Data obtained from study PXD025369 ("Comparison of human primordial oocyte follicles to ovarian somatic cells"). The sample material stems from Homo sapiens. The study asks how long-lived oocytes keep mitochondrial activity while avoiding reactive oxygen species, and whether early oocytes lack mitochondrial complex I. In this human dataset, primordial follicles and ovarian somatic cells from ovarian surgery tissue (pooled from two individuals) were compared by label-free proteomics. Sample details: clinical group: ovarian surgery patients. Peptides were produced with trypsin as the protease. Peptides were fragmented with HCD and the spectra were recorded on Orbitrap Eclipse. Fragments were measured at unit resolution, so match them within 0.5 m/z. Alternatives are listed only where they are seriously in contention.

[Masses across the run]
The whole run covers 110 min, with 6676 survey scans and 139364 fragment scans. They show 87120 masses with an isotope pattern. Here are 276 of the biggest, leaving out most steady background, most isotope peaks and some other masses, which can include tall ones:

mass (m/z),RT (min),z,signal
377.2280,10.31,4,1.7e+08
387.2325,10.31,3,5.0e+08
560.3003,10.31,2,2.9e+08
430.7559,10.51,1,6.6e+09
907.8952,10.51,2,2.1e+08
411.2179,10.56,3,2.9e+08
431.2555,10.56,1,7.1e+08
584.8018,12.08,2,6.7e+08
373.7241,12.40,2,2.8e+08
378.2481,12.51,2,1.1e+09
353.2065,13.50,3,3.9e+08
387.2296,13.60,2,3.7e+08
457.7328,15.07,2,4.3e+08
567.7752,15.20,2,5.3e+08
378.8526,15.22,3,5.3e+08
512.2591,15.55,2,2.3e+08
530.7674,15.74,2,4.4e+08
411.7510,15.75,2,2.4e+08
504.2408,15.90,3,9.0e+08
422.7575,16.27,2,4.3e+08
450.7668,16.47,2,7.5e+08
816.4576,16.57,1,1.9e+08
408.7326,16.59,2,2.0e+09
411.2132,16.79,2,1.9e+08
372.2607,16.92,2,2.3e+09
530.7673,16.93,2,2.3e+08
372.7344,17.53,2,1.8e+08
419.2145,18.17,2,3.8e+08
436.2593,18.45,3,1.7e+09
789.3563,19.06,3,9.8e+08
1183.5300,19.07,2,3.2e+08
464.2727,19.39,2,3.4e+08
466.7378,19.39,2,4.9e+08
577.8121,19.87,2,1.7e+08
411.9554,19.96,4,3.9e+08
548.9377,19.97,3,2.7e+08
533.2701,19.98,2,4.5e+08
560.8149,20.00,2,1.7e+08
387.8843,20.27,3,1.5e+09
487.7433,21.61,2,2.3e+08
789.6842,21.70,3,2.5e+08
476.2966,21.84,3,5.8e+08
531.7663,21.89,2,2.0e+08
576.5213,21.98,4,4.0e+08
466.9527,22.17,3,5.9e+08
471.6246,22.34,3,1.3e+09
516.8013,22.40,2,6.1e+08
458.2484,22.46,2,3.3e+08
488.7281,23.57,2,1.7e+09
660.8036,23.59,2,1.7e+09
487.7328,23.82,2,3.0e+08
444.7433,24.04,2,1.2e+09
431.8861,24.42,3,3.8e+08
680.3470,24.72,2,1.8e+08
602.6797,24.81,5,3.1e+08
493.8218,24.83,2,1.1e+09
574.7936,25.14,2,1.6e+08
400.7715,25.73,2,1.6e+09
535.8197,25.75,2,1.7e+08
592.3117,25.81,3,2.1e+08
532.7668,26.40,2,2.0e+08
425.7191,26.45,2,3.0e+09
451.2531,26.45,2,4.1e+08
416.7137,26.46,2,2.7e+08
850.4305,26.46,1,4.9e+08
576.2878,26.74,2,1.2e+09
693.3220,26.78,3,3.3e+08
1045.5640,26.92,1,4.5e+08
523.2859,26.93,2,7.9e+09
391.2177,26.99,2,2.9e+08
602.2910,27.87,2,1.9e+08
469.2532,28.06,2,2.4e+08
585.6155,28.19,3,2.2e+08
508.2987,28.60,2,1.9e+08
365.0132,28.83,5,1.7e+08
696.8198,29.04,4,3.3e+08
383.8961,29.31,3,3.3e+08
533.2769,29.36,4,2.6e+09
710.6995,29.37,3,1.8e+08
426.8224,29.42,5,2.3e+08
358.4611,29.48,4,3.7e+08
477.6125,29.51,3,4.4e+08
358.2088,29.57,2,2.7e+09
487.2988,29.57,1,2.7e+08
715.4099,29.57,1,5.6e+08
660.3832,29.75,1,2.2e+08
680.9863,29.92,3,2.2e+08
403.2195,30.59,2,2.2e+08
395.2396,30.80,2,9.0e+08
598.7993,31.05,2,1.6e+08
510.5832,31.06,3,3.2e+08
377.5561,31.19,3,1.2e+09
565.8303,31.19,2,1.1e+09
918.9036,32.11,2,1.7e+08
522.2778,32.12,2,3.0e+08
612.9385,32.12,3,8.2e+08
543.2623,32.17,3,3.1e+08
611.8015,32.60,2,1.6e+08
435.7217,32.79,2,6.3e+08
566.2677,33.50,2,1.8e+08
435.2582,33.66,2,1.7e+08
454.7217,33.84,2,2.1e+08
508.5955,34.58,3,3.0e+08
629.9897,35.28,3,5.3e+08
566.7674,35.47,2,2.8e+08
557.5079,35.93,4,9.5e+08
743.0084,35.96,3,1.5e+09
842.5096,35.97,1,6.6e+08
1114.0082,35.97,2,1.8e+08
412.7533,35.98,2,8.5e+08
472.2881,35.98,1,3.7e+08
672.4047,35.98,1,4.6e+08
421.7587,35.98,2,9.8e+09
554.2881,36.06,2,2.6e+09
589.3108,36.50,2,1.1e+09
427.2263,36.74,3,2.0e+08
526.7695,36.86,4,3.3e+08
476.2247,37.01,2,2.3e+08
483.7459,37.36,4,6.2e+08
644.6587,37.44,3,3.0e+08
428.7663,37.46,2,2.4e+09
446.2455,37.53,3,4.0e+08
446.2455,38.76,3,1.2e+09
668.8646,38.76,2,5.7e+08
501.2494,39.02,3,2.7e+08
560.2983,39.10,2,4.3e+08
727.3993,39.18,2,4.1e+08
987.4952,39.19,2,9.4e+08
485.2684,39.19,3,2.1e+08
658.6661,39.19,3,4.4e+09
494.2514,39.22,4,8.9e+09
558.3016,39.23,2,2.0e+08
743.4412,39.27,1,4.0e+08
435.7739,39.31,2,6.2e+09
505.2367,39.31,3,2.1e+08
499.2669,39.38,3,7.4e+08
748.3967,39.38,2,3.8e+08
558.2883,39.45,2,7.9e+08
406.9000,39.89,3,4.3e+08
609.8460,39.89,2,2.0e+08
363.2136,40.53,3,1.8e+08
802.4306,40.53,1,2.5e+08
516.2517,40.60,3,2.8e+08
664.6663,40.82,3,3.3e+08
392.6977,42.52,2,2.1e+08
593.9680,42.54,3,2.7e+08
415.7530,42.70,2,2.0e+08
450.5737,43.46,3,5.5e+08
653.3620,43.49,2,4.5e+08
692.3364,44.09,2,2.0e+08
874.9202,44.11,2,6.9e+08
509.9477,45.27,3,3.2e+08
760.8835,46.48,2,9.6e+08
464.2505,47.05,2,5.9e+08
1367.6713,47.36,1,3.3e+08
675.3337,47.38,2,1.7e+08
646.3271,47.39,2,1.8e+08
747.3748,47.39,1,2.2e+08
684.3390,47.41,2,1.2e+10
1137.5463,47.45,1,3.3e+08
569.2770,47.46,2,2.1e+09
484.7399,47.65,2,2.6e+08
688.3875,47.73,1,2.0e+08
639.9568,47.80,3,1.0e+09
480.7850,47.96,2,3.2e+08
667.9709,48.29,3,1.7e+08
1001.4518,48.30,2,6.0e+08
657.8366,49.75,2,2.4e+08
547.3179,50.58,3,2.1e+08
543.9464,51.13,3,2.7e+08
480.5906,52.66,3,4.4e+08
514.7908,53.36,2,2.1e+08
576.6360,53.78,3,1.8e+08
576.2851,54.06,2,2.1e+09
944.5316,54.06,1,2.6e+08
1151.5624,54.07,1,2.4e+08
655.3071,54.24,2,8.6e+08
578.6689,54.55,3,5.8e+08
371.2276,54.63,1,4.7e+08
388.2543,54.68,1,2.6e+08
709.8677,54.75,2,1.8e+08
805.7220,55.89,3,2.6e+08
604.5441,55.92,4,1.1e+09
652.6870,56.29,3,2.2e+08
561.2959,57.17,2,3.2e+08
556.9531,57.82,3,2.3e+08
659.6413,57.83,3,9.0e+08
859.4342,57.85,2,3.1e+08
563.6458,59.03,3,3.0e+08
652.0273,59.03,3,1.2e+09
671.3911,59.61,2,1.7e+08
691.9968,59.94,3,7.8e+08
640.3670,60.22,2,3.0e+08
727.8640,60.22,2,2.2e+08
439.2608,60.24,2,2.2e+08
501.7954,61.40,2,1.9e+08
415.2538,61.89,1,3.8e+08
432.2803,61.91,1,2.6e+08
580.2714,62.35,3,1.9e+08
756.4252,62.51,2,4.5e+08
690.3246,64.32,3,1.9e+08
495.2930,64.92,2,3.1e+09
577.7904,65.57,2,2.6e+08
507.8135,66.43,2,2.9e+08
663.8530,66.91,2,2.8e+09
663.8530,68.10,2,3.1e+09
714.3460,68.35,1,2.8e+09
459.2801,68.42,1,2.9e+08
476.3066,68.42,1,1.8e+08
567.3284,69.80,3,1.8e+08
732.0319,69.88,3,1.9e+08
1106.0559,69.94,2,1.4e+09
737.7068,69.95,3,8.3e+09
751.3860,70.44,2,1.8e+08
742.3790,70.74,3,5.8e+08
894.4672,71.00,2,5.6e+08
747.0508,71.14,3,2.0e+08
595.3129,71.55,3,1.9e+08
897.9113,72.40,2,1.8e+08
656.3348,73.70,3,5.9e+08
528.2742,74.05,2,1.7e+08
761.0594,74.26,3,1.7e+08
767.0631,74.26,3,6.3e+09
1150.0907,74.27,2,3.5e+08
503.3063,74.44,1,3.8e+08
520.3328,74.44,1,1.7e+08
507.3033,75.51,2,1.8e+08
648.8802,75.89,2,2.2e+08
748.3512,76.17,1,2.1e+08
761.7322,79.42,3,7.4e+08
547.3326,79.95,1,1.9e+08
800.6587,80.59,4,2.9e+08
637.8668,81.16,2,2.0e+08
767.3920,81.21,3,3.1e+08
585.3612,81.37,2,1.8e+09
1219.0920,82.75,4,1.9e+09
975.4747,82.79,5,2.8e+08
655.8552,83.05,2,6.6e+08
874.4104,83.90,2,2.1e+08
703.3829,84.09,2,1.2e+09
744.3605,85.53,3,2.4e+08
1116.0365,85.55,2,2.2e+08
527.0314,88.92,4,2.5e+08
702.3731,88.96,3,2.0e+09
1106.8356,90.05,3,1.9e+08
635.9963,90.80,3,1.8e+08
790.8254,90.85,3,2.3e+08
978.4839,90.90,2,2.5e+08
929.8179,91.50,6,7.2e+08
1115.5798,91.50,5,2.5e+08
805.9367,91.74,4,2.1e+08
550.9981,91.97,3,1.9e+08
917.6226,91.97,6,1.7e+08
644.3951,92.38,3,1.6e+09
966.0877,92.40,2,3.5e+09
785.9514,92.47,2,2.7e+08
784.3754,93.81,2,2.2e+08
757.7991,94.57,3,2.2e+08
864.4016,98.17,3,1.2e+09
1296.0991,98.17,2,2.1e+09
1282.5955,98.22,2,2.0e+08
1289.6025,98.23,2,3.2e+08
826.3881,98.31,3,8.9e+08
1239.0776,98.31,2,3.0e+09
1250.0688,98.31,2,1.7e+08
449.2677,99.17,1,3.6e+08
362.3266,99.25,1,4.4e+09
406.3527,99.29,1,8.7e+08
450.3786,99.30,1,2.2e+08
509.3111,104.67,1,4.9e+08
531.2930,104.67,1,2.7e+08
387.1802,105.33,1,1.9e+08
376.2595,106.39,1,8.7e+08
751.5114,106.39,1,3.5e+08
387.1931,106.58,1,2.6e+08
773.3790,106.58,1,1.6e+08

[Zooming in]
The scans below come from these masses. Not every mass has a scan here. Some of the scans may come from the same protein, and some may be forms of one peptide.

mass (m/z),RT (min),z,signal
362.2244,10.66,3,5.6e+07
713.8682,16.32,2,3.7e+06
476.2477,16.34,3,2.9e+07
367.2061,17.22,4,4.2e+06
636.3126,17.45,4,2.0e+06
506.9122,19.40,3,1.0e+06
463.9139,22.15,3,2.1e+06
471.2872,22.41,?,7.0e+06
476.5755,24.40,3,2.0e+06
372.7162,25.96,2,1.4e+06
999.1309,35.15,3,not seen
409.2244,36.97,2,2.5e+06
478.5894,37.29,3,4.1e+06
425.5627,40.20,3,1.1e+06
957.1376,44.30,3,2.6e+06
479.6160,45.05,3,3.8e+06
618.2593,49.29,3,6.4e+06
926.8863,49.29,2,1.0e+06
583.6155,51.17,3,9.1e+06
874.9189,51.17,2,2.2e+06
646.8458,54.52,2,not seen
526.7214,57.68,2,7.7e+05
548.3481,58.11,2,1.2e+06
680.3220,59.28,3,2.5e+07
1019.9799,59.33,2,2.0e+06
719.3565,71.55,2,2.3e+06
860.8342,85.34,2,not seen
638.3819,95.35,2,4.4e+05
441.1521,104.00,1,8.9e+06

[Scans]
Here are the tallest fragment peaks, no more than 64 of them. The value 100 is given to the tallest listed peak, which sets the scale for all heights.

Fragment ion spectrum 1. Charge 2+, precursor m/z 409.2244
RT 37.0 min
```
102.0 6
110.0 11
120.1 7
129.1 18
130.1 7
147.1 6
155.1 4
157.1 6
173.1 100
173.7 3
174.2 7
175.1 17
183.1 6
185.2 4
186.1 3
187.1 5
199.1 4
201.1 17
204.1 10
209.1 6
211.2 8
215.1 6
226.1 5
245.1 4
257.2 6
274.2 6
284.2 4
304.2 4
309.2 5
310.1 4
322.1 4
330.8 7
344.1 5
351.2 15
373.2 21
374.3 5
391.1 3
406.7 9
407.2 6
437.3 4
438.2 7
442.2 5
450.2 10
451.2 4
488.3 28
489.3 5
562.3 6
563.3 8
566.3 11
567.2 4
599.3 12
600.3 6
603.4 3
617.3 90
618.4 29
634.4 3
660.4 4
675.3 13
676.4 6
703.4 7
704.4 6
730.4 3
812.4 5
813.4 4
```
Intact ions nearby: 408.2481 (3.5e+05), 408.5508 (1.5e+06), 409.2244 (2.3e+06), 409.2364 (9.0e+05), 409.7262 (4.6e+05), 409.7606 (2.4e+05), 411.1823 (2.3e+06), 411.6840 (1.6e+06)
What each peak is:
175.1 → y1 +R
274.2 → y2 +V
373.2 → y3 +V
488.3 → y4 +D
617.3 → y5 +E
730.4 → y6 +L
201.1 → b2 +SL
157.1 → y1-H2O
257.2 → y2-NH3
599.3 → y5-H2O
183.1 → b2-H2O
173.1 → a2
374.3 → y3 isotope
489.3 → y4 isotope
618.4 → y5 isotope
Peptide: SLEDVVR
Match probability: 0.95
Source protein: Eukaryotic translation initiation factor 3 subunit A (EIF3A, Q14152) (or a close relative)

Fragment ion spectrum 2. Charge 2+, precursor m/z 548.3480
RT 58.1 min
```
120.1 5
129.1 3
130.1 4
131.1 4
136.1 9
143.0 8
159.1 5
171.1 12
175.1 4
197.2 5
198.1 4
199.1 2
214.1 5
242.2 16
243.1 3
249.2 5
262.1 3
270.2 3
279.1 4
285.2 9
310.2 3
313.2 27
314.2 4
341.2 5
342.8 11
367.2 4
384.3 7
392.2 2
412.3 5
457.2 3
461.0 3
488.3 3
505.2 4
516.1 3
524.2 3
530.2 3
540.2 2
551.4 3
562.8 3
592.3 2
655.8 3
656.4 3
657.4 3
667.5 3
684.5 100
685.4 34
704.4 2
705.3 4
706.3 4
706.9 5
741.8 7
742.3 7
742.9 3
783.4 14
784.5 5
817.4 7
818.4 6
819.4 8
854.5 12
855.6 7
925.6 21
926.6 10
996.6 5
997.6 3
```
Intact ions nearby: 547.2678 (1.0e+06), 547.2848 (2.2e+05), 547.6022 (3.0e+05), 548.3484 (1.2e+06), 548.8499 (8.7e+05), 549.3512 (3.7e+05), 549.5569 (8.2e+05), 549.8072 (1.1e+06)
What each peak is:
175.1 → y1 +R
488.3 → y4 +IIS
684.5 → y6 +PV
342.8 → y6 2+
783.4 → y7 +V
854.5 → y8 +A
925.6 → y9 +A
996.6 → y10 +A
171.1 → b2 +VA
242.2 → b3 +A
313.2 → b4 +A
412.3 → b5 +V
667.5 → y6-NH3
143.0 → a2
214.1 → a3
285.2 → a4
384.3 → a5
685.4 → y6 isotope
784.5 → y7 isotope
855.6 → y8 isotope
926.6 → y9 isotope
997.6 → y10 isotope
Peptide: VAAAVPVIISR
Match probability: 0.99
Source protein: Dr1-associated corepressor (DRAP1, Q14919)

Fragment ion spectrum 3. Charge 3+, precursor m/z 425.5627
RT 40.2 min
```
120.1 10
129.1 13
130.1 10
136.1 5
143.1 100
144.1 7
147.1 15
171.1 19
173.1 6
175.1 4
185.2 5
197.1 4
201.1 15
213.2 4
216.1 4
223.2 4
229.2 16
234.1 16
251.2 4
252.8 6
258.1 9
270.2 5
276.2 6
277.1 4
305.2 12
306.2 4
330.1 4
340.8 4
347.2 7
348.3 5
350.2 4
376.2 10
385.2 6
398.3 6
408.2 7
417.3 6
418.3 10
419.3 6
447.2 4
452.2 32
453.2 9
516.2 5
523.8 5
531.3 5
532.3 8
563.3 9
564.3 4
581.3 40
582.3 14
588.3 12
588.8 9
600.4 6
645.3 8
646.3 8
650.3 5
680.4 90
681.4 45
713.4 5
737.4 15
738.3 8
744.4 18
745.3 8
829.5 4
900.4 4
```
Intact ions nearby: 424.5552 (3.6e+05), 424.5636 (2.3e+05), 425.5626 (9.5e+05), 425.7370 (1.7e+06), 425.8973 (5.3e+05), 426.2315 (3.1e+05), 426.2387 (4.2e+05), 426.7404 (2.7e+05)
What each peak is:
147.1 → y1 +K
276.2 → y2 +E
347.2 → y3 +A
418.3 → y4 +A
531.3 → y5 +L
523.8 → y9 2+
588.3 → y10 2+ +E
229.2 → b2 +VE
385.2 → b3 +R
532.3 → b4 +F
744.4 → b6 +PD
129.1 → y1-H2O
258.1 → y2-H2O
201.1 → a2
120.1 → F immonium
745.3 → b6 isotope
Peptide: VERFPDLAAEK
Match probability: 0.99
Source protein: Coiled-coil domain-containing protein 25 (CCDC25, Q86WR0)

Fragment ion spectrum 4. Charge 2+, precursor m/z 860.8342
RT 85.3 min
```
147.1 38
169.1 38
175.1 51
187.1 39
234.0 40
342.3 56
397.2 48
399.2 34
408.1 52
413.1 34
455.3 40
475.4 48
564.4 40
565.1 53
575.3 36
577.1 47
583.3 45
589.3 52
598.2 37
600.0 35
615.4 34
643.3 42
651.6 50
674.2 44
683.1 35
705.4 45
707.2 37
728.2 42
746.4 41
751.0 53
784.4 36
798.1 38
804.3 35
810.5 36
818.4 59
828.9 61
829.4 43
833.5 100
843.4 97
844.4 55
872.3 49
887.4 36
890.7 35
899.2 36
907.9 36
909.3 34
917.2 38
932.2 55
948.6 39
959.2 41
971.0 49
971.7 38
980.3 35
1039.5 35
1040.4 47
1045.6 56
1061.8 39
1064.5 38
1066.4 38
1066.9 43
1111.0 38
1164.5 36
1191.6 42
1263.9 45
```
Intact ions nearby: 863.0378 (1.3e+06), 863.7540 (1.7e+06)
What each peak is: no assignments
Peptide: none found

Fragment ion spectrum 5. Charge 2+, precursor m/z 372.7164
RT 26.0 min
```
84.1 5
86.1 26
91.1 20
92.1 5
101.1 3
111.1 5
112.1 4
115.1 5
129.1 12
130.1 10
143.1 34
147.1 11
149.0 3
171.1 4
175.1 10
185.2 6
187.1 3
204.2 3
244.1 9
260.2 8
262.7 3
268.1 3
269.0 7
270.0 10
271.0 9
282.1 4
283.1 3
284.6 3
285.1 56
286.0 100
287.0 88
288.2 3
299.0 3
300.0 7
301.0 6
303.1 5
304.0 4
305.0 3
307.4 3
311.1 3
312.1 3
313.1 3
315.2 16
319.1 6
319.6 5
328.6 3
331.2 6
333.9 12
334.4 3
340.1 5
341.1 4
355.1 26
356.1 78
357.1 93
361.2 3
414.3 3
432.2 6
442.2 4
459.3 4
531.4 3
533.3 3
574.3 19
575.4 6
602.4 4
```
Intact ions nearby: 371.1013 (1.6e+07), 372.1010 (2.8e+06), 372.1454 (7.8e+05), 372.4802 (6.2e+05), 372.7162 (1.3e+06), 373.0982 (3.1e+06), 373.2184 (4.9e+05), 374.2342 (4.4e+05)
What each peak is:
147.1 → y1 +K
260.2 → y2 +L
331.2 → y3 +A
459.3 → y4 +Q
574.3 → y5 +D
171.1 → b2 +GL
286.0 → b3 +D
414.3 → b4 +Q
129.1 → y1-H2O
442.2 → y4-NH3
268.1 → b3-H2O
143.1 → a2
86.1 → L/I immonium
575.4 → y5 isotope
Peptide: GLDQALK
Match probability: 0.90
Source protein: Zinc finger C2HC domain-containing protein 1A (ZC2HC1A, Q96GY0)

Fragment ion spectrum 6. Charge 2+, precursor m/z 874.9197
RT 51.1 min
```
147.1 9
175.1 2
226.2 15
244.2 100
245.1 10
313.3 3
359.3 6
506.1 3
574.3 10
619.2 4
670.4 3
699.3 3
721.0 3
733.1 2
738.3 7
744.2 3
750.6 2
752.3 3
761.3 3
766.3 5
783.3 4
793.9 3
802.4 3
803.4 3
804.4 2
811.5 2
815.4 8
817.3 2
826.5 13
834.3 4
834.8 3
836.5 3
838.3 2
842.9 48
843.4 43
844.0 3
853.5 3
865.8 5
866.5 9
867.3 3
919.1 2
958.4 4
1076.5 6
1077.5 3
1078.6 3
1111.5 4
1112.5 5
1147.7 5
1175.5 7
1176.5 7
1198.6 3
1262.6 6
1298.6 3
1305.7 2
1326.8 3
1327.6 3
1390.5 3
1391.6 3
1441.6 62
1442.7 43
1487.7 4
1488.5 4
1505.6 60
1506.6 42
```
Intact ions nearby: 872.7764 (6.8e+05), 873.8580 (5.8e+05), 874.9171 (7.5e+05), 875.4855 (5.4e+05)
What each peak is:
147.1 → y1 +K
244.2 → y2 +P
359.3 → y3 +D
574.3 → y5 +SQ
836.5 → y7 +YV
619.2 → b5
766.3 → b6 +F
1076.5 → b8 +M[+15.9949]Y
1175.5 → b9 +V
1262.6 → b10 +S
1390.5 → b11 +Q
1505.6 → b12 +D
226.2 → y2-H2O
1112.5 → y9-H2O
1487.7 → b12-H2O
738.3 → a6
1077.5 → b8 isotope
1391.6 → b11 isotope
1506.6 → b12 isotope
Peptide: AYLRDFM[+15.9949]YVSQDPK
Match probability: 0.99
Source protein: Trifunctional enzyme subunit beta, mitochondrial (HADHB, P55084)

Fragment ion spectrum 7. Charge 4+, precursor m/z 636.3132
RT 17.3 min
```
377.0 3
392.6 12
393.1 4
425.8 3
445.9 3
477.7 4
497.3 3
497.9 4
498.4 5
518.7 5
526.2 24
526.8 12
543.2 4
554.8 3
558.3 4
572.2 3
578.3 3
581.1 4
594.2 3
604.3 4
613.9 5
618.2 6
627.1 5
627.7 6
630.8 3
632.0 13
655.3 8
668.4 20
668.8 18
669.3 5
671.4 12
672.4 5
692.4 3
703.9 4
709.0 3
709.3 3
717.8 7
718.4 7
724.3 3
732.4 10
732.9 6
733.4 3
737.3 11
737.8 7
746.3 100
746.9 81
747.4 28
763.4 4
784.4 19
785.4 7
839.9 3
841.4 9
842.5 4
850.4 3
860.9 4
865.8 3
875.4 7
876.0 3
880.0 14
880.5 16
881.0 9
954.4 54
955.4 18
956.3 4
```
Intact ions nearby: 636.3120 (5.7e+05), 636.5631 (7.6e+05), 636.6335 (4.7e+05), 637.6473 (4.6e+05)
What each peak is:
558.3 → y6
671.4 → y7 +P[+15.9949]
784.4 → y8 +P[+15.9949]
841.4 → y9 +G
954.4 → y10 +P[+15.9949]
497.3 → b5
655.3 → b7 +TG
880.5 → b10 +PAG
668.4 → b14 2+
746.3 → b16 2+ +VG
880.0 → b19 2+ +PP[+15.9949]G
737.3 → b16-H2O 2+ or b24 3+
632.0 → precursor-H2O 4+
672.4 → y7 isotope
785.4 → y8 isotope
842.5 → y9 isotope
955.4 → y10 isotope
Peptide: GPRGETGPAGRP[+15.9949]GEVGPP[+15.9949]GP[+15.9949]P[+15.9949]GPAGEK
Match probability: 0.35
Source protein: Collagen alpha-1(I) chain (COL1A1, P02452), if the peptide is right

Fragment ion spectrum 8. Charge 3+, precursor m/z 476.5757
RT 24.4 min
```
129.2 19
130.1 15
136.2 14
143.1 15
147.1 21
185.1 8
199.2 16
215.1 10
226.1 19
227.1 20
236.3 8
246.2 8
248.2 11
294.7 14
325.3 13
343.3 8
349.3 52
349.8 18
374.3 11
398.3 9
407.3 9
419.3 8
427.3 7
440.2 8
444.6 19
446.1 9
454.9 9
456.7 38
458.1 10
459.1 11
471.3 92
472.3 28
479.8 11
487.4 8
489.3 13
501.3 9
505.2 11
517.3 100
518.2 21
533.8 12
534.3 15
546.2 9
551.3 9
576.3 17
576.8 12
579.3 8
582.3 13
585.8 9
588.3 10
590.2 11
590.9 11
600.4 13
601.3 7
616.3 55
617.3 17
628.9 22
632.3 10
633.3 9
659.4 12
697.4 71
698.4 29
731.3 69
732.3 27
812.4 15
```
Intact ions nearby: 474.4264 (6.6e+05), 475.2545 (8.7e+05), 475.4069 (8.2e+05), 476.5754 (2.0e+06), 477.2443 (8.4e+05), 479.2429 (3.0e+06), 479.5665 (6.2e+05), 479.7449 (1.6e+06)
What each peak is:
147.1 → y1 +K
246.2 → y2 +V
374.3 → y3 +Q
471.3 → y4 +P
236.3 → y4 2+
600.4 → y5 +E
697.4 → y6 +P
349.3 → y6 2+
812.4 → y7 +D
456.7 → y8 2+ +V
446.1 → b4
517.3 → b5 +A
616.3 → b6 +V
731.3 → b7 +D
129.2 → y1-H2O
489.3 → a5
472.3 → y4 isotope
518.2 → b5 isotope
617.3 → b6 isotope
698.4 → y6 isotope
732.3 → b7 isotope
Peptide: N[+0.9840]RSSAVDPEPQVK
Match probability: 0.90
Source protein: Heterochromatin protein 1-binding protein 3 (HP1BP3, Q5SSJ5)

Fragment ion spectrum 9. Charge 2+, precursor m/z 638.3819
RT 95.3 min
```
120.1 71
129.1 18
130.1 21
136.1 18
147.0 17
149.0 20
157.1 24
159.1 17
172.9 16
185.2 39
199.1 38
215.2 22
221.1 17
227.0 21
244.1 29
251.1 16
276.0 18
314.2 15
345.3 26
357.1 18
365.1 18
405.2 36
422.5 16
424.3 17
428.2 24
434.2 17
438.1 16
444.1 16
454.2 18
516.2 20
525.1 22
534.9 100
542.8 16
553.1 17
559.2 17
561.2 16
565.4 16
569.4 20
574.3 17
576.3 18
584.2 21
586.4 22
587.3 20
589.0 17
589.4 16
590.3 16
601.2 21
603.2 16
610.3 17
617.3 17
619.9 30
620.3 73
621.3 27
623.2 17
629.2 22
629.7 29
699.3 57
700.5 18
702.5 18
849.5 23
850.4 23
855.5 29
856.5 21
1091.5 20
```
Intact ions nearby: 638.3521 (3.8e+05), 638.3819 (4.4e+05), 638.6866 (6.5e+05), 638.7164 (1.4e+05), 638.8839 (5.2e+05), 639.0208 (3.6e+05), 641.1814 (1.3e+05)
What each peak is:
147.0 → y1 +K
589.4 → y5
702.5 → y6 +L
849.5 → y7 +F
1091.5 → y9 +EL
185.2 → b2 +AL
314.2 → b3 +E
574.3 → b5 +LF
129.1 → y1-H2O
130.1 → y1-NH3
157.1 → a2
629.7 → precursor-H2O 2+
120.1 → F immonium
Peptide: ALELFLESLLK
Match probability: 0.85
Source protein: Dr1-associated corepressor (DRAP1, Q14919)

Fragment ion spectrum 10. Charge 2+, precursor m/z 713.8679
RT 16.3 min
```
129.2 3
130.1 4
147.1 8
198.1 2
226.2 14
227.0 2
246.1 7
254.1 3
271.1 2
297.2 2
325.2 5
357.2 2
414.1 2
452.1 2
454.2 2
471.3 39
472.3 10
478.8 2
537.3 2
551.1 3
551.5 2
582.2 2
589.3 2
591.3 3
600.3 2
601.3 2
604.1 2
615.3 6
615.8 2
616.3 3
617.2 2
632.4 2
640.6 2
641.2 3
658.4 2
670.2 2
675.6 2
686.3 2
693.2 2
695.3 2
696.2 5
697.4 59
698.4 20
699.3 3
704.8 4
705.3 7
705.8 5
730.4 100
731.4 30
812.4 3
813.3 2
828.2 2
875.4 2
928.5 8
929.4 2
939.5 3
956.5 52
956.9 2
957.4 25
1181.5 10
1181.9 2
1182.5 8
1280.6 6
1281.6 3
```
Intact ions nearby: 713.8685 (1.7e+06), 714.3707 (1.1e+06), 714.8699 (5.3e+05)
Against scan 8, this peptide measures about 0.98 Da lighter. Recurring here: scan 8's y1, y2, y4, y6 and y7.
What each peak is:
147.1 → y1 +K
246.1 → y2 +V
471.3 → y4 +PQ
697.4 → y6 +PE
812.4 → y7 +D
615.3 → b6
730.4 → b7 +D
956.5 → b9 +PE
1181.5 → b11 +PQ
591.3 → b11 2+
1280.6 → b12 +V
129.2 → y1-H2O
130.1 → y1-NH3
254.1 → b2-NH3
939.5 → b9-NH3
928.5 → a9
704.8 → precursor-H2O 2+
472.3 → y4 isotope
698.4 → y6 isotope
731.4 → b7 isotope
813.3 → y7 isotope
1281.6 → b12 isotope
Peptide: NRSSAVDPEPQVK
Match probability: 0.99
Source protein: Heterochromatin protein 1-binding protein 3 (HP1BP3, Q5SSJ5)

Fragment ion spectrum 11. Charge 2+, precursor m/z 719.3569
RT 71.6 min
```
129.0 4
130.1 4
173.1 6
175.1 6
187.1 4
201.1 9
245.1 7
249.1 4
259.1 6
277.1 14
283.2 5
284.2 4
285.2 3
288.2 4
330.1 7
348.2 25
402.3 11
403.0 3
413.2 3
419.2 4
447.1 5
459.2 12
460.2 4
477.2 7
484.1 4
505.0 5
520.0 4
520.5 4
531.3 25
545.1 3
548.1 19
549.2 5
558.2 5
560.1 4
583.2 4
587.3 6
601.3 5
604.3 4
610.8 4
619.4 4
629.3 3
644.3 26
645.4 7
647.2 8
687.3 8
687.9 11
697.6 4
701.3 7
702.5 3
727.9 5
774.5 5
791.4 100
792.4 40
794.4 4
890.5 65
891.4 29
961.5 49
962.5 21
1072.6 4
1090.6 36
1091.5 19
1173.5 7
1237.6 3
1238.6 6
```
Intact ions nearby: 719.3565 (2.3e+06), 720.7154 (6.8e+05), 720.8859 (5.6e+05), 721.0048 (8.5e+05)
What each peak is:
175.1 → y1 +R
288.2 → y2 +L
402.3 → y3 +N
531.3 → y4 +E
644.3 → y5 +L
791.4 → y6 +F
890.5 → y7 +V
961.5 → y8 +A
1090.6 → y9 +E
1237.6 → y10 +M[+15.9949]
201.1 → b2 +AE
348.2 → b3 +M[+15.9949]
477.2 → b4 +E
548.1 → b5 +A
647.2 → b6 +V
794.4 → b7 +F
774.5 → y6-NH3
1072.6 → y9-H2O
330.1 → b3-H2O
459.2 → b4-H2O
629.3 → b6-H2O
173.1 → a2
549.2 → b5 isotope
645.4 → y5 isotope
792.4 → y6 isotope
891.4 → y7 isotope
962.5 → y8 isotope
1091.5 → y9 isotope
Peptide: AEM[+15.9949]EAVFLENLR
Match probability: 0.99
Source protein: Putative hydroxypyruvate isomerase (HYI, Q5T013)

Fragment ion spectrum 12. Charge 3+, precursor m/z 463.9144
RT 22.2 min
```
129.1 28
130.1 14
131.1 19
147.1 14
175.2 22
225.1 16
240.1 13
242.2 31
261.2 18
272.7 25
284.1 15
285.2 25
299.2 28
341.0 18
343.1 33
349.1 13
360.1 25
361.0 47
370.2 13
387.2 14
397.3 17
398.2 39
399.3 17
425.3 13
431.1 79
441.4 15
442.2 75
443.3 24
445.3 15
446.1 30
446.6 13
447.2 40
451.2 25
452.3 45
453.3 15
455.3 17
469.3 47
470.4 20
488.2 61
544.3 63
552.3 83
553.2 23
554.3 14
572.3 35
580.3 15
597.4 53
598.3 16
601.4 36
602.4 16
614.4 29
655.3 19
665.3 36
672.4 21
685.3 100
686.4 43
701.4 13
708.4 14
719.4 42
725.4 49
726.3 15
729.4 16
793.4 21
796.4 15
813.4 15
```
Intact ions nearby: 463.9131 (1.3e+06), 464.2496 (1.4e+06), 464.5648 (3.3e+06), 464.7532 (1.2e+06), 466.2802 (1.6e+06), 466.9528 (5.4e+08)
What each peak is:
175.2 → y1 +R
451.2 → y3 +M[+15.9949]E
552.3 → y4 +T
665.3 → y5 +L
793.4 → y6 +Q
397.3 → y6 2+
285.2 → b2 +QR
398.2 → b3 +L
469.3 → b4 +A
597.4 → b5 +Q
299.2 → b5 2+
725.4 → b6 +Q
370.2 → a3
452.3 → b4-NH3 or y7-H2O 2+
598.3 → b5 isotope
726.3 → b6 isotope
Peptide: QRLAQQLTM[+15.9949]ER
Match probability: 0.99
Source protein: Protein NOXP20 (FAM114A1, Q8IWE2)

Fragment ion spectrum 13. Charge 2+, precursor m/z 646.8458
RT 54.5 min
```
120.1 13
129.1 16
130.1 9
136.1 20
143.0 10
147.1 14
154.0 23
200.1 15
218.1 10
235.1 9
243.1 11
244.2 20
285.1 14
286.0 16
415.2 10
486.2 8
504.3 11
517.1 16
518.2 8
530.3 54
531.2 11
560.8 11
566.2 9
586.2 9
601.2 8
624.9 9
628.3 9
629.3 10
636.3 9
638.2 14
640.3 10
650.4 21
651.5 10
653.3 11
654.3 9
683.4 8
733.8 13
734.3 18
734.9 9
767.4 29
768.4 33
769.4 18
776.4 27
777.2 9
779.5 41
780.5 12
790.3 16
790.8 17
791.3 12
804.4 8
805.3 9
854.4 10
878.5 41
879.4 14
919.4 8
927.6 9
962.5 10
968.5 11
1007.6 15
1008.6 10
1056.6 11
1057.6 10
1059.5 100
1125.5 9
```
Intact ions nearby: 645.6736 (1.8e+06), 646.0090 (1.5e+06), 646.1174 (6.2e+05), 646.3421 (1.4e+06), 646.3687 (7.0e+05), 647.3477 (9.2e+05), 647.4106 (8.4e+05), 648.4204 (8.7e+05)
What each peak is:
147.1 → y1 +K
650.4 → y5
779.5 → y6 +E
878.5 → y7 +V
1007.6 → y8 +E
504.3 → y8 2+
560.8 → y9 2+ +L
286.0 → b3 +GDL
415.2 → b4 +E
129.1 → y1-H2O
486.2 → a5
962.5 → a9
120.1 → F immonium
651.5 → y5 isotope
780.5 → y6 isotope
879.4 → y7 isotope
1008.6 → y8 isotope
Peptide: GDLEVELSFRK
Match probability: 0.99
Source protein: Vinexin (SORBS3, O60504)

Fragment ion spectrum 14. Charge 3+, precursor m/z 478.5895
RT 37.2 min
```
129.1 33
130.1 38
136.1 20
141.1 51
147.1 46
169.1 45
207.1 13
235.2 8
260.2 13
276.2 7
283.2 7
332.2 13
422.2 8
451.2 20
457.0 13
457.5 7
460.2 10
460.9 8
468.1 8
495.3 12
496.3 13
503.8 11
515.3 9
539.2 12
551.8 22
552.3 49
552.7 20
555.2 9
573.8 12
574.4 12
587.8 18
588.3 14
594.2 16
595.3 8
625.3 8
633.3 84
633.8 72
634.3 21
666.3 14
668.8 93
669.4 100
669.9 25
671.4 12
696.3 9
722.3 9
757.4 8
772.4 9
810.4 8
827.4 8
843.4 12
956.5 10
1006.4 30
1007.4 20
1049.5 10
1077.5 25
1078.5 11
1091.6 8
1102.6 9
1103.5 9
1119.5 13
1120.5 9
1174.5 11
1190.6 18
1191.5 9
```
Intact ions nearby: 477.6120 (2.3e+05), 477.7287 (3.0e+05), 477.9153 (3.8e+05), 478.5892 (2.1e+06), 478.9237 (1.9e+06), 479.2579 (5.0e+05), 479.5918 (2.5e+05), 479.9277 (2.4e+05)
What each peak is:
147.1 → y1 +K
260.2 → y2 +L
574.4 → y5 +ENA
671.4 → y6 +P
827.4 → y7 +R
1102.6 → y9 +FQ
551.8 → y9 2+
633.3 → y10 2+ +Y
668.8 → y11 2+ +A
169.1 → b2 +PA
332.2 → b3 +Y
495.3 → b8 2+
1174.5 → b10 +NA
587.8 → b10 2+
129.1 → y1-H2O
810.4 → y7-NH3
141.1 → a2
451.2 → a4
136.1 → Y immonium
Peptide: PAYFQRPENALK
Match probability: 0.99
Source protein: Eukaryotic translation initiation factor 3 subunit A (EIF3A, Q14152)

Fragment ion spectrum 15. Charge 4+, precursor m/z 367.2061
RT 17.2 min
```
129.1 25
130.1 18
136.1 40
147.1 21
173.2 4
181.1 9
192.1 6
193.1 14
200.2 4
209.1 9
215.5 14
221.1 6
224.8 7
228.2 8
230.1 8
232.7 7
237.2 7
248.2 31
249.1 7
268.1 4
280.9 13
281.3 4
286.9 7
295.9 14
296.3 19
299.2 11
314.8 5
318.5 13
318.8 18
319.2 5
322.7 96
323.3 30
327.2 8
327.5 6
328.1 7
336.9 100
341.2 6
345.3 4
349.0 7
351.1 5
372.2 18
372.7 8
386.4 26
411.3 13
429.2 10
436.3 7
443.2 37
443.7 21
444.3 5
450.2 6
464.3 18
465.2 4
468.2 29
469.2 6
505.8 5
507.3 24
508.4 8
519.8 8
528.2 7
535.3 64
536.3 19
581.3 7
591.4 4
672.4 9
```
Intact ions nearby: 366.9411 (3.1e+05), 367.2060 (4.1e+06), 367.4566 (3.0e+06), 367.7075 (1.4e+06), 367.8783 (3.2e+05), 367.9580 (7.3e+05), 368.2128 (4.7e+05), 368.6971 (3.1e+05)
What each peak is:
147.1 → y1 +K
248.2 → y2 +T
411.3 → y3 +Y
468.2 → y4 +G
581.3 → y5 +L
228.2 → b2 +RA
327.2 → b3 +V
464.3 → b4 +H
232.7 → b4 2+
535.3 → b5 +A
672.4 → b6 +H
336.9 → b6 2+
386.4 → b7 2+ +V
443.2 → b8 2+ +N
230.1 → y2-H2O
450.2 → y4-H2O
200.2 → a2
299.2 → a3
129.1 → a1 or y1-H2O
136.1 → Y immonium
465.2 → b4 isotope
469.2 → y4 isotope
536.3 → b5 isotope
Peptide: RAVHAHVNLGYTK
Match probability: 0.99
Source protein: Protein NipSnap homolog 3A (NIPSNAP3A, Q9UFN0)

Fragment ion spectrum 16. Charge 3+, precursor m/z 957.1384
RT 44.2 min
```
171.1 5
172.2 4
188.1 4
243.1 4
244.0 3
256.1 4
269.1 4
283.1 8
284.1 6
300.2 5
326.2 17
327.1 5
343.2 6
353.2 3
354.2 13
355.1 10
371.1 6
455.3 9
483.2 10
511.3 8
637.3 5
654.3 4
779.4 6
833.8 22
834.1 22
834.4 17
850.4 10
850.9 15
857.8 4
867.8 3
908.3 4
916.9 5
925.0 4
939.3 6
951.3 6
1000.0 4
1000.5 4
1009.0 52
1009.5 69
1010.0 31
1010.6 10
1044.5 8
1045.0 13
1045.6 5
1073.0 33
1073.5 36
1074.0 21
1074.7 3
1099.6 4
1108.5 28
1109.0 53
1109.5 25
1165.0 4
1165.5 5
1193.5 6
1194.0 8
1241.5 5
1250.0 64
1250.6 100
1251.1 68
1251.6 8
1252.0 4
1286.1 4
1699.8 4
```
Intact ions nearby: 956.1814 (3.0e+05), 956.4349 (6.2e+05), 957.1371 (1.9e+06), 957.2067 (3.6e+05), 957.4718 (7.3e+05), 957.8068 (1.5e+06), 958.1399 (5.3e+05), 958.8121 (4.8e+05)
What each peak is:
511.3 → y5
256.1 → y5 2+
779.4 → y9
1699.8 → y19
850.9 → y19 2+
1009.5 → y22 2+ +P[+15.9949]GF
1045.0 → y23 2+ +A
1073.5 → y24 2+ +G
1109.0 → y25 2+ +A
1165.0 → y26 2+ +I
1193.5 → y27 2+ +G
1250.6 → y28 2+ +P[+15.9949]
834.1 → y28 3+
857.8 → y29 3+ +A
243.1 → b3 +GAN
300.2 → b4 +G
371.1 → b5 +A
654.3 → b8 +P[+15.9949]GI
1000.0 → y22-H2O 2+
1099.6 → y25-H2O 2+
353.2 → b5-H2O
354.2 → b5-NH3
637.3 → b8-NH3
343.2 → a5
283.1 → b4-NH3 or y3-H2O
951.3 → precursor-H2O 3+
Peptide: GANGAP[+15.9949]GIAGAP[+15.9949]GFP[+15.9949]GARGPSGPQGPGGPP[+15.9949]GPK
Match probability: 0.30
Source protein: Collagen alpha-1(I) chain (COL1A1, P02452), if the peptide is right

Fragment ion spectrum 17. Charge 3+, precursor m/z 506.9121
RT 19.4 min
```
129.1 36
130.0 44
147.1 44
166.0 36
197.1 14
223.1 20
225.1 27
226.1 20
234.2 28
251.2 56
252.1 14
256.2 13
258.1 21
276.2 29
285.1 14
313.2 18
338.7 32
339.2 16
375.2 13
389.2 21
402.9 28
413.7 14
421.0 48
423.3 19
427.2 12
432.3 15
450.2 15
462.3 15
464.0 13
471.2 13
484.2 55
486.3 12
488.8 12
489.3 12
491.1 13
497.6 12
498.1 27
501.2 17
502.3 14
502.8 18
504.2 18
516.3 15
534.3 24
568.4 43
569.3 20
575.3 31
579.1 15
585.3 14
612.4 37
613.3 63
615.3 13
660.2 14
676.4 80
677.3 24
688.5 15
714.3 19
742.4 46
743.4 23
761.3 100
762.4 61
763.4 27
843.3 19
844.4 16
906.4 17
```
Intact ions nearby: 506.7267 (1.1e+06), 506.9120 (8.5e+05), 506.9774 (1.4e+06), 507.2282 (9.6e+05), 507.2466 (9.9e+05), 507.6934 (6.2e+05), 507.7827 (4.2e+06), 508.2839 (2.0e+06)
What each peak is:
147.1 → y1 +K
432.3 → y4 +IGD
676.4 → y6 +PM[+15.9949]
338.7 → y6 2+
389.2 → y7 2+ +T
906.4 → y8 +E
256.2 → b2 +RV
313.2 → b3 +G
427.2 → b4 +N
484.2 → b5 +G
613.3 → b6 +E
742.4 → b7 +E
843.3 → b8 +T
285.1 → a3
129.1 → a1 or y1-H2O
501.2 → precursor-H2O 3+
677.3 → y6 isotope
743.4 → b7 isotope
Peptide: RVGNGEETPM[+15.9949]IGDK
Match probability: 0.99
Source protein: Peptidyl-prolyl cis-trans isomerase FKBP5 (FKBP5, Q13451)

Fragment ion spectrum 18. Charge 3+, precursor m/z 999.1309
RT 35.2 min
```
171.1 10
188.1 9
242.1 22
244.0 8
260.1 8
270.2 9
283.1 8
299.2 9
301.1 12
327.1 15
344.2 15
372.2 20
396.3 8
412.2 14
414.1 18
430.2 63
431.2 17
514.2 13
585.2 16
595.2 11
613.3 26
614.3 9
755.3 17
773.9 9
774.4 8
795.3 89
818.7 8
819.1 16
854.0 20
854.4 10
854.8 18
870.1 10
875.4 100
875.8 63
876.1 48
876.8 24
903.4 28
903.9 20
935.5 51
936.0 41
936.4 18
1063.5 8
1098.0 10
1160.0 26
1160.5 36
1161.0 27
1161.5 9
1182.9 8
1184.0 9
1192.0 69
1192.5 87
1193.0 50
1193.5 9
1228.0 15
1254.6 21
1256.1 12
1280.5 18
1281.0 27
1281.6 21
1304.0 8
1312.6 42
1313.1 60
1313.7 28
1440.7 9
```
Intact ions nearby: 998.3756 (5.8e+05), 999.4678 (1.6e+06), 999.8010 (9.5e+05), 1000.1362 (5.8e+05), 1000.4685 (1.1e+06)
What each peak is:
260.1 → y2 +P[+15.9949]K
430.2 → y4 +P[+15.9949]G
1254.6 → y13
935.5 → y19 2+
1063.5 → y22 2+ +QGA
1192.5 → y25 2+ +P[+15.9949]GS
795.3 → y25 3+
1228.0 → y26 2+ +A
819.1 → y26 3+
1256.1 → y27 2+ +G
1313.1 → y28 2+ +P[+15.9949]
875.4 → y28 3+
244.0 → b3 +GDA
301.1 → b4 +G
372.2 → b5 +A
613.3 → b8 +P[+15.9949]GA
242.1 → y2-H2O
299.2 → y3-H2O
412.2 → y4-H2O
1440.7 → y15-H2O
283.1 → b4-H2O
595.2 → b8-H2O
344.2 → a5
514.2 → a7
755.3 → a10
431.2 → y4 isotope
614.3 → b8 isotope
Peptide: GDAGAP[+15.9949]GAP[+15.9949]GSQGAP[+15.9949]GLQGM[+15.9949]P[+15.9949]GERGAAGLP[+15.9949]GP[+15.9949]K
Match probability: 0.40
Source protein: Collagen alpha-1(I) chain (COL1A1, P02452), if the peptide is right

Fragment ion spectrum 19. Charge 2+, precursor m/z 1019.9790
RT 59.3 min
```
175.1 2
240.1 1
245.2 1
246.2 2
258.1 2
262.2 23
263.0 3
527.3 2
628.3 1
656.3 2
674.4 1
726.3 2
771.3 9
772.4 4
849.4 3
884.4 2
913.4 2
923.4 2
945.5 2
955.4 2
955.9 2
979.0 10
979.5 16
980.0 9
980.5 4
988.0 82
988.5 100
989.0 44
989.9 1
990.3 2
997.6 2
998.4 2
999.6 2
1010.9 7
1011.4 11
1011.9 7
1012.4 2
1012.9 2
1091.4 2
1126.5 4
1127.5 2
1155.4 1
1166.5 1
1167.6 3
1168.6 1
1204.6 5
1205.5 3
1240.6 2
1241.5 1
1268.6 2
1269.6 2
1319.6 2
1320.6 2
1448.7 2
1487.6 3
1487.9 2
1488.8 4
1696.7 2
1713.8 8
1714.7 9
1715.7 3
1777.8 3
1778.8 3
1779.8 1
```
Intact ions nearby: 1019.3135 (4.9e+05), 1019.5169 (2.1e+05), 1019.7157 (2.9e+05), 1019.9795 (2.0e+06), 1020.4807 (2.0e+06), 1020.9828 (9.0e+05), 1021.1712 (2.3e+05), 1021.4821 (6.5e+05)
What each peak is:
175.1 → y1 +R
262.2 → y2 +S
913.4 → y7
1268.6 → y10 +ILE
771.3 → b6
884.4 → b7 +I
997.6 → b8 +L
1126.5 → b9 +E
1240.6 → b10 +N
1777.8 → b14
979.5 → b8-H2O
1010.9 → precursor-H2O 2+
772.4 → b6 isotope
1127.5 → b9 isotope
1241.5 → b10 isotope
1269.6 → y10 isotope
1778.8 → b14 isotope
Peptide: EQIREDILENQFM[+15.9949]DSR
Match probability: 0.99
Source protein: Glutathione S-transferase Mu 2 (GSTM2, P28161)

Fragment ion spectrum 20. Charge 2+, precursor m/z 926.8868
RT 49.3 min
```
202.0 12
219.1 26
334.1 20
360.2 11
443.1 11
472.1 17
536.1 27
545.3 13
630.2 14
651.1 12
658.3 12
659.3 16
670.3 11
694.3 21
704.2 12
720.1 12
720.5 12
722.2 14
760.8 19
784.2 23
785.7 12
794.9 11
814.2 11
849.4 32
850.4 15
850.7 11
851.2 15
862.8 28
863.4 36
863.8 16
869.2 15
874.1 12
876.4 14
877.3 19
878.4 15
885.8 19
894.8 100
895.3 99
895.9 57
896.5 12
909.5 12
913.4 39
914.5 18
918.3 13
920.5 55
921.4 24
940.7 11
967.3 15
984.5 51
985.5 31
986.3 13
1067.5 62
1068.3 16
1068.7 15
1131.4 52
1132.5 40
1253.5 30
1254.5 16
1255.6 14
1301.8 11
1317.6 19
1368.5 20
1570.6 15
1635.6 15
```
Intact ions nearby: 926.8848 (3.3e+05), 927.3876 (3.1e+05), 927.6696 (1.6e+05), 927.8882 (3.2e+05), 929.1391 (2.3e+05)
What each peak is:
360.2 → y3 +GRK
670.3 → y5 +YM[+15.9949]
784.2 → y6 +N
913.4 → y7 +E
984.5 → y8 +A
1131.4 → y9 +F
1317.6 → y10 +W
659.3 → y10 2+
219.1 → b2 +AM[+15.9949]
334.1 → b3 +D
536.1 → b5 +SD
722.2 → b6 +W
869.2 → b7 +F
704.2 → b6-H2O
851.2 → b7-H2O
914.5 → y7 isotope
985.5 → y8 isotope
1132.5 → y9 isotope
Peptide: AM[+15.9949]DSDWFAENYM[+15.9949]GRK
Match probability: 0.99
Source protein: Trifunctional enzyme subunit beta, mitochondrial (HADHB, P55084)

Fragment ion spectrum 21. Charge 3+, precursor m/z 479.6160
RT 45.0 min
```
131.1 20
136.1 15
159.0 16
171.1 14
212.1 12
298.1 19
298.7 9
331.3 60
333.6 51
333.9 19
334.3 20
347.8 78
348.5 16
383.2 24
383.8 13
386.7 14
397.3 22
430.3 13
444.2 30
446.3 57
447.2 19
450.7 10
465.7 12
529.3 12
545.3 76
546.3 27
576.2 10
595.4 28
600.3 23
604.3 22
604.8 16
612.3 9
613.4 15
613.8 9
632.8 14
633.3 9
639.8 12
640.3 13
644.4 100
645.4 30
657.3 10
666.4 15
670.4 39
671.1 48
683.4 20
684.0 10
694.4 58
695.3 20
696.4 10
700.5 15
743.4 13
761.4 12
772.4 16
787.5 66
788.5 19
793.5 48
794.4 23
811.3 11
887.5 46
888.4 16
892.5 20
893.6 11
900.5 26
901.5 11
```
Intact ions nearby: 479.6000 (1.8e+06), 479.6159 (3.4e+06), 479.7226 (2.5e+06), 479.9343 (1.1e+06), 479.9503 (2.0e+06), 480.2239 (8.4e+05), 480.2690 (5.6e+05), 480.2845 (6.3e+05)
What each peak is:
331.3 → y3 +GVR
446.3 → y4 +D
545.3 → y5 +V
644.4 → y6 +V
743.4 → y7 +V
613.4 → y11 2+
670.4 → y12 2+ +N
212.1 → b2 +PN
595.4 → b5 +IRN
694.4 → b6 +V
347.8 → b6 2+
793.5 → b7 +V
397.3 → b7 2+
892.5 → b8 +V
447.2 → y4 isotope
546.3 → y5 isotope
645.4 → y6 isotope
695.3 → b6 isotope
794.4 → b7 isotope
893.6 → b8 isotope
Peptide: PNIRNVVVVDGVR
Match probability: 0.99
Source protein: Trifunctional enzyme subunit beta, mitochondrial (HADHB, P55084)

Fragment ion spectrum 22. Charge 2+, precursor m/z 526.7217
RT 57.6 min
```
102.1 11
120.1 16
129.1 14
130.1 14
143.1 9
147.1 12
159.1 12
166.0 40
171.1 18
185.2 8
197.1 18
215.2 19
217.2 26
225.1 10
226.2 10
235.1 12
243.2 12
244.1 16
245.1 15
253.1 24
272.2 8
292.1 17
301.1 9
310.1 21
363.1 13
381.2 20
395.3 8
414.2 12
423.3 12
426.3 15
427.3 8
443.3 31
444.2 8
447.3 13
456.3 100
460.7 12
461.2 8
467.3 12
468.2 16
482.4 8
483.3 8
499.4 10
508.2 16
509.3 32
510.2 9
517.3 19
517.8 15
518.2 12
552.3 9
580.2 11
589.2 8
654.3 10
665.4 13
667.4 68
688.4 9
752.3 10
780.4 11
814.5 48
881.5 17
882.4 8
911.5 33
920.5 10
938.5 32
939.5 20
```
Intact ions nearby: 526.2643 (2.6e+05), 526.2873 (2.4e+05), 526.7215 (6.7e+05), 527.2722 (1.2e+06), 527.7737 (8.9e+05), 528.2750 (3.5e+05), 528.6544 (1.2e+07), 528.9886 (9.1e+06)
What each peak is:
166.0 → y1 +M[+15.9949]
253.1 → y2 +S
310.1 → y3 +G
381.2 → y4 +A
243.2 → b2 +EL
235.1 → y2-H2O
292.1 → y3-H2O
363.1 → y4-H2O
225.1 → b2-H2O
468.2 → b4-H2O
654.3 → b5-H2O
102.1 → a1
215.2 → a2
517.8 → precursor-H2O 2+
159.1 → W immonium
Peptide: ELENWAGSM[+15.9949]
Match probability: 0.99
Source protein: Charged multivesicular body protein 4b (CHMP4B, Q9H444)

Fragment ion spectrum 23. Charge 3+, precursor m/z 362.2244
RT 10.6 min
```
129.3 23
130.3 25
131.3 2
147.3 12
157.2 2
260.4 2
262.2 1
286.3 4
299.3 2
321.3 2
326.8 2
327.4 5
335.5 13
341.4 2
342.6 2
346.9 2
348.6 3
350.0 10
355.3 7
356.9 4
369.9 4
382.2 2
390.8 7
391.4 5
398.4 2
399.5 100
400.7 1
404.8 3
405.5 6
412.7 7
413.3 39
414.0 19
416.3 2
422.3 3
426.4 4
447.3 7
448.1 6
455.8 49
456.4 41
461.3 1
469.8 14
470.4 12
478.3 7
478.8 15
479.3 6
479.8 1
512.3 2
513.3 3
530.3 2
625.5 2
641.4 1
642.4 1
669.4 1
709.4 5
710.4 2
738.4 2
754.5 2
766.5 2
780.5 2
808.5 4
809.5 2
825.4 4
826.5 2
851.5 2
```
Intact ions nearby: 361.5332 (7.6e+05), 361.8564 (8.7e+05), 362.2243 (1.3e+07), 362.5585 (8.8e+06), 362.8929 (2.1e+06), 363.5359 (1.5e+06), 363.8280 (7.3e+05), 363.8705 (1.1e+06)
What each peak is:
147.3 → y1 +K
260.4 → y2 +I
286.3 → b2 +RE
513.3 → b4 +LN
825.4 → b7 +RGV
413.3 → b7 2+
469.8 → b8 2+ +I
455.8 → y8-H2O 2+
709.4 → b6-NH3
808.5 → b7-NH3
129.3 → a1 or y1-H2O
335.5 → b5 2+ or y6-NH3 2+
710.4 → b6-NH3 isotope
809.5 → b7-NH3 isotope
826.5 → b7 isotope
Peptide: RELNRGVIK
Match probability: 0.99
Source protein: Heterochromatin protein 1-binding protein 3 (HP1BP3, Q5SSJ5)

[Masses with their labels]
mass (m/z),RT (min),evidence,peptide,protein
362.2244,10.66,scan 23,RELNRGVIK,HP1BP3
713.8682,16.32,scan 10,NRSSAVDPEPQVK,HP1BP3
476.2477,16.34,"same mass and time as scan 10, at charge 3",NRSSAVDPEPQVK,HP1BP3
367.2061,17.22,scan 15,RAVHAHVNLGYTK,NIPSNAP3A
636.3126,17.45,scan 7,GPRGETGPAGRP[+15.9949]GEVGPP[+15.9949]GP[+15.9949]P[+15.9949]GPAGEK (only a guess),"COL1A1, if the peptide is right"
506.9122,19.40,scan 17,RVGNGEETPM[+15.9949]IGDK,FKBP5
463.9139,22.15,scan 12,QRLAQQLTM[+15.9949]ER,FAM114A1
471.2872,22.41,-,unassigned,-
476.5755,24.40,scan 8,N[+0.9840]RSSAVDPEPQVK,HP1BP3
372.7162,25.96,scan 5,GLDQALK,ZC2HC1A
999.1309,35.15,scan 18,GDAGAP[+15.9949]GAP[+15.9949]GSQGAP[+15.9949]GLQGM[+15.9949]P[+15.9949]GERGAAGLP[+15.9949]GP[+15.9949]K (only a guess),"COL1A1, if the peptide is right"
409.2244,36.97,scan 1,SLEDVVR,EIF3A (or a close relative)
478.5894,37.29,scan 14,PAYFQRPENALK,EIF3A
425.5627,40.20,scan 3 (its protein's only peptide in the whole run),VERFPDLAAEK,CCDC25 (rests on one peptide)
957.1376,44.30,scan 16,GANGAP[+15.9949]GIAGAP[+15.9949]GFP[+15.9949]GARGPSGPQGPGGPP[+15.9949]GPK (only a guess),"COL1A1, if the peptide is right"
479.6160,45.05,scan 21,PNIRNVVVVDGVR,HADHB
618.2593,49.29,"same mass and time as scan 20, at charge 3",AM[+15.9949]DSDWFAENYM[+15.9949]GRK,HADHB
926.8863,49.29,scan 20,AM[+15.9949]DSDWFAENYM[+15.9949]GRK,HADHB
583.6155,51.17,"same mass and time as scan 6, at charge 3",AYLRDFM[+15.9949]YVSQDPK,HADHB
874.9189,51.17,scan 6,AYLRDFM[+15.9949]YVSQDPK,HADHB
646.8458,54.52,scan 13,GDLEVELSFRK,SORBS3
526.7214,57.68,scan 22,ELENWAGSM[+15.9949],CHMP4B
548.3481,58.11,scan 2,VAAAVPVIISR,DRAP1
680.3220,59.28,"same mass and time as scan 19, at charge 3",EQIREDILENQFM[+15.9949]DSR,GSTM2
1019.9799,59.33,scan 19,EQIREDILENQFM[+15.9949]DSR,GSTM2
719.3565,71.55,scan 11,AEM[+15.9949]EAVFLENLR,HYI
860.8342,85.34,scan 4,unassigned,-
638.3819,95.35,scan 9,ALELFLESLLK,DRAP1
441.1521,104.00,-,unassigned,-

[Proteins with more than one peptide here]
- Scans 1 and 14: 2 peptides of Eukaryotic translation initiation factor 3 subunit A (EIF3A, Q14152). These scans cover residues 2-13 and 85-91 of its 1382 residues. 1 of the peptides could also come from a close relative.
- Scans 2 and 9: 2 peptides of Dr1-associated corepressor (DRAP1, Q14919). These scans cover residues 30-51 of its 205 residues.
- Scans 6, 20 and 21: 3 peptides of Trifunctional enzyme subunit beta, mitochondrial (HADHB, P55084). These scans cover residues 49-61, 335-348 and 392-406 of its 474 residues.
- Scans 8, 10 and 23: 2 peptides of Heterochromatin protein 1-binding protein 3 (HP1BP3, Q5SSJ5). These scans cover residues 209-217 and 246-258 of its 553 residues.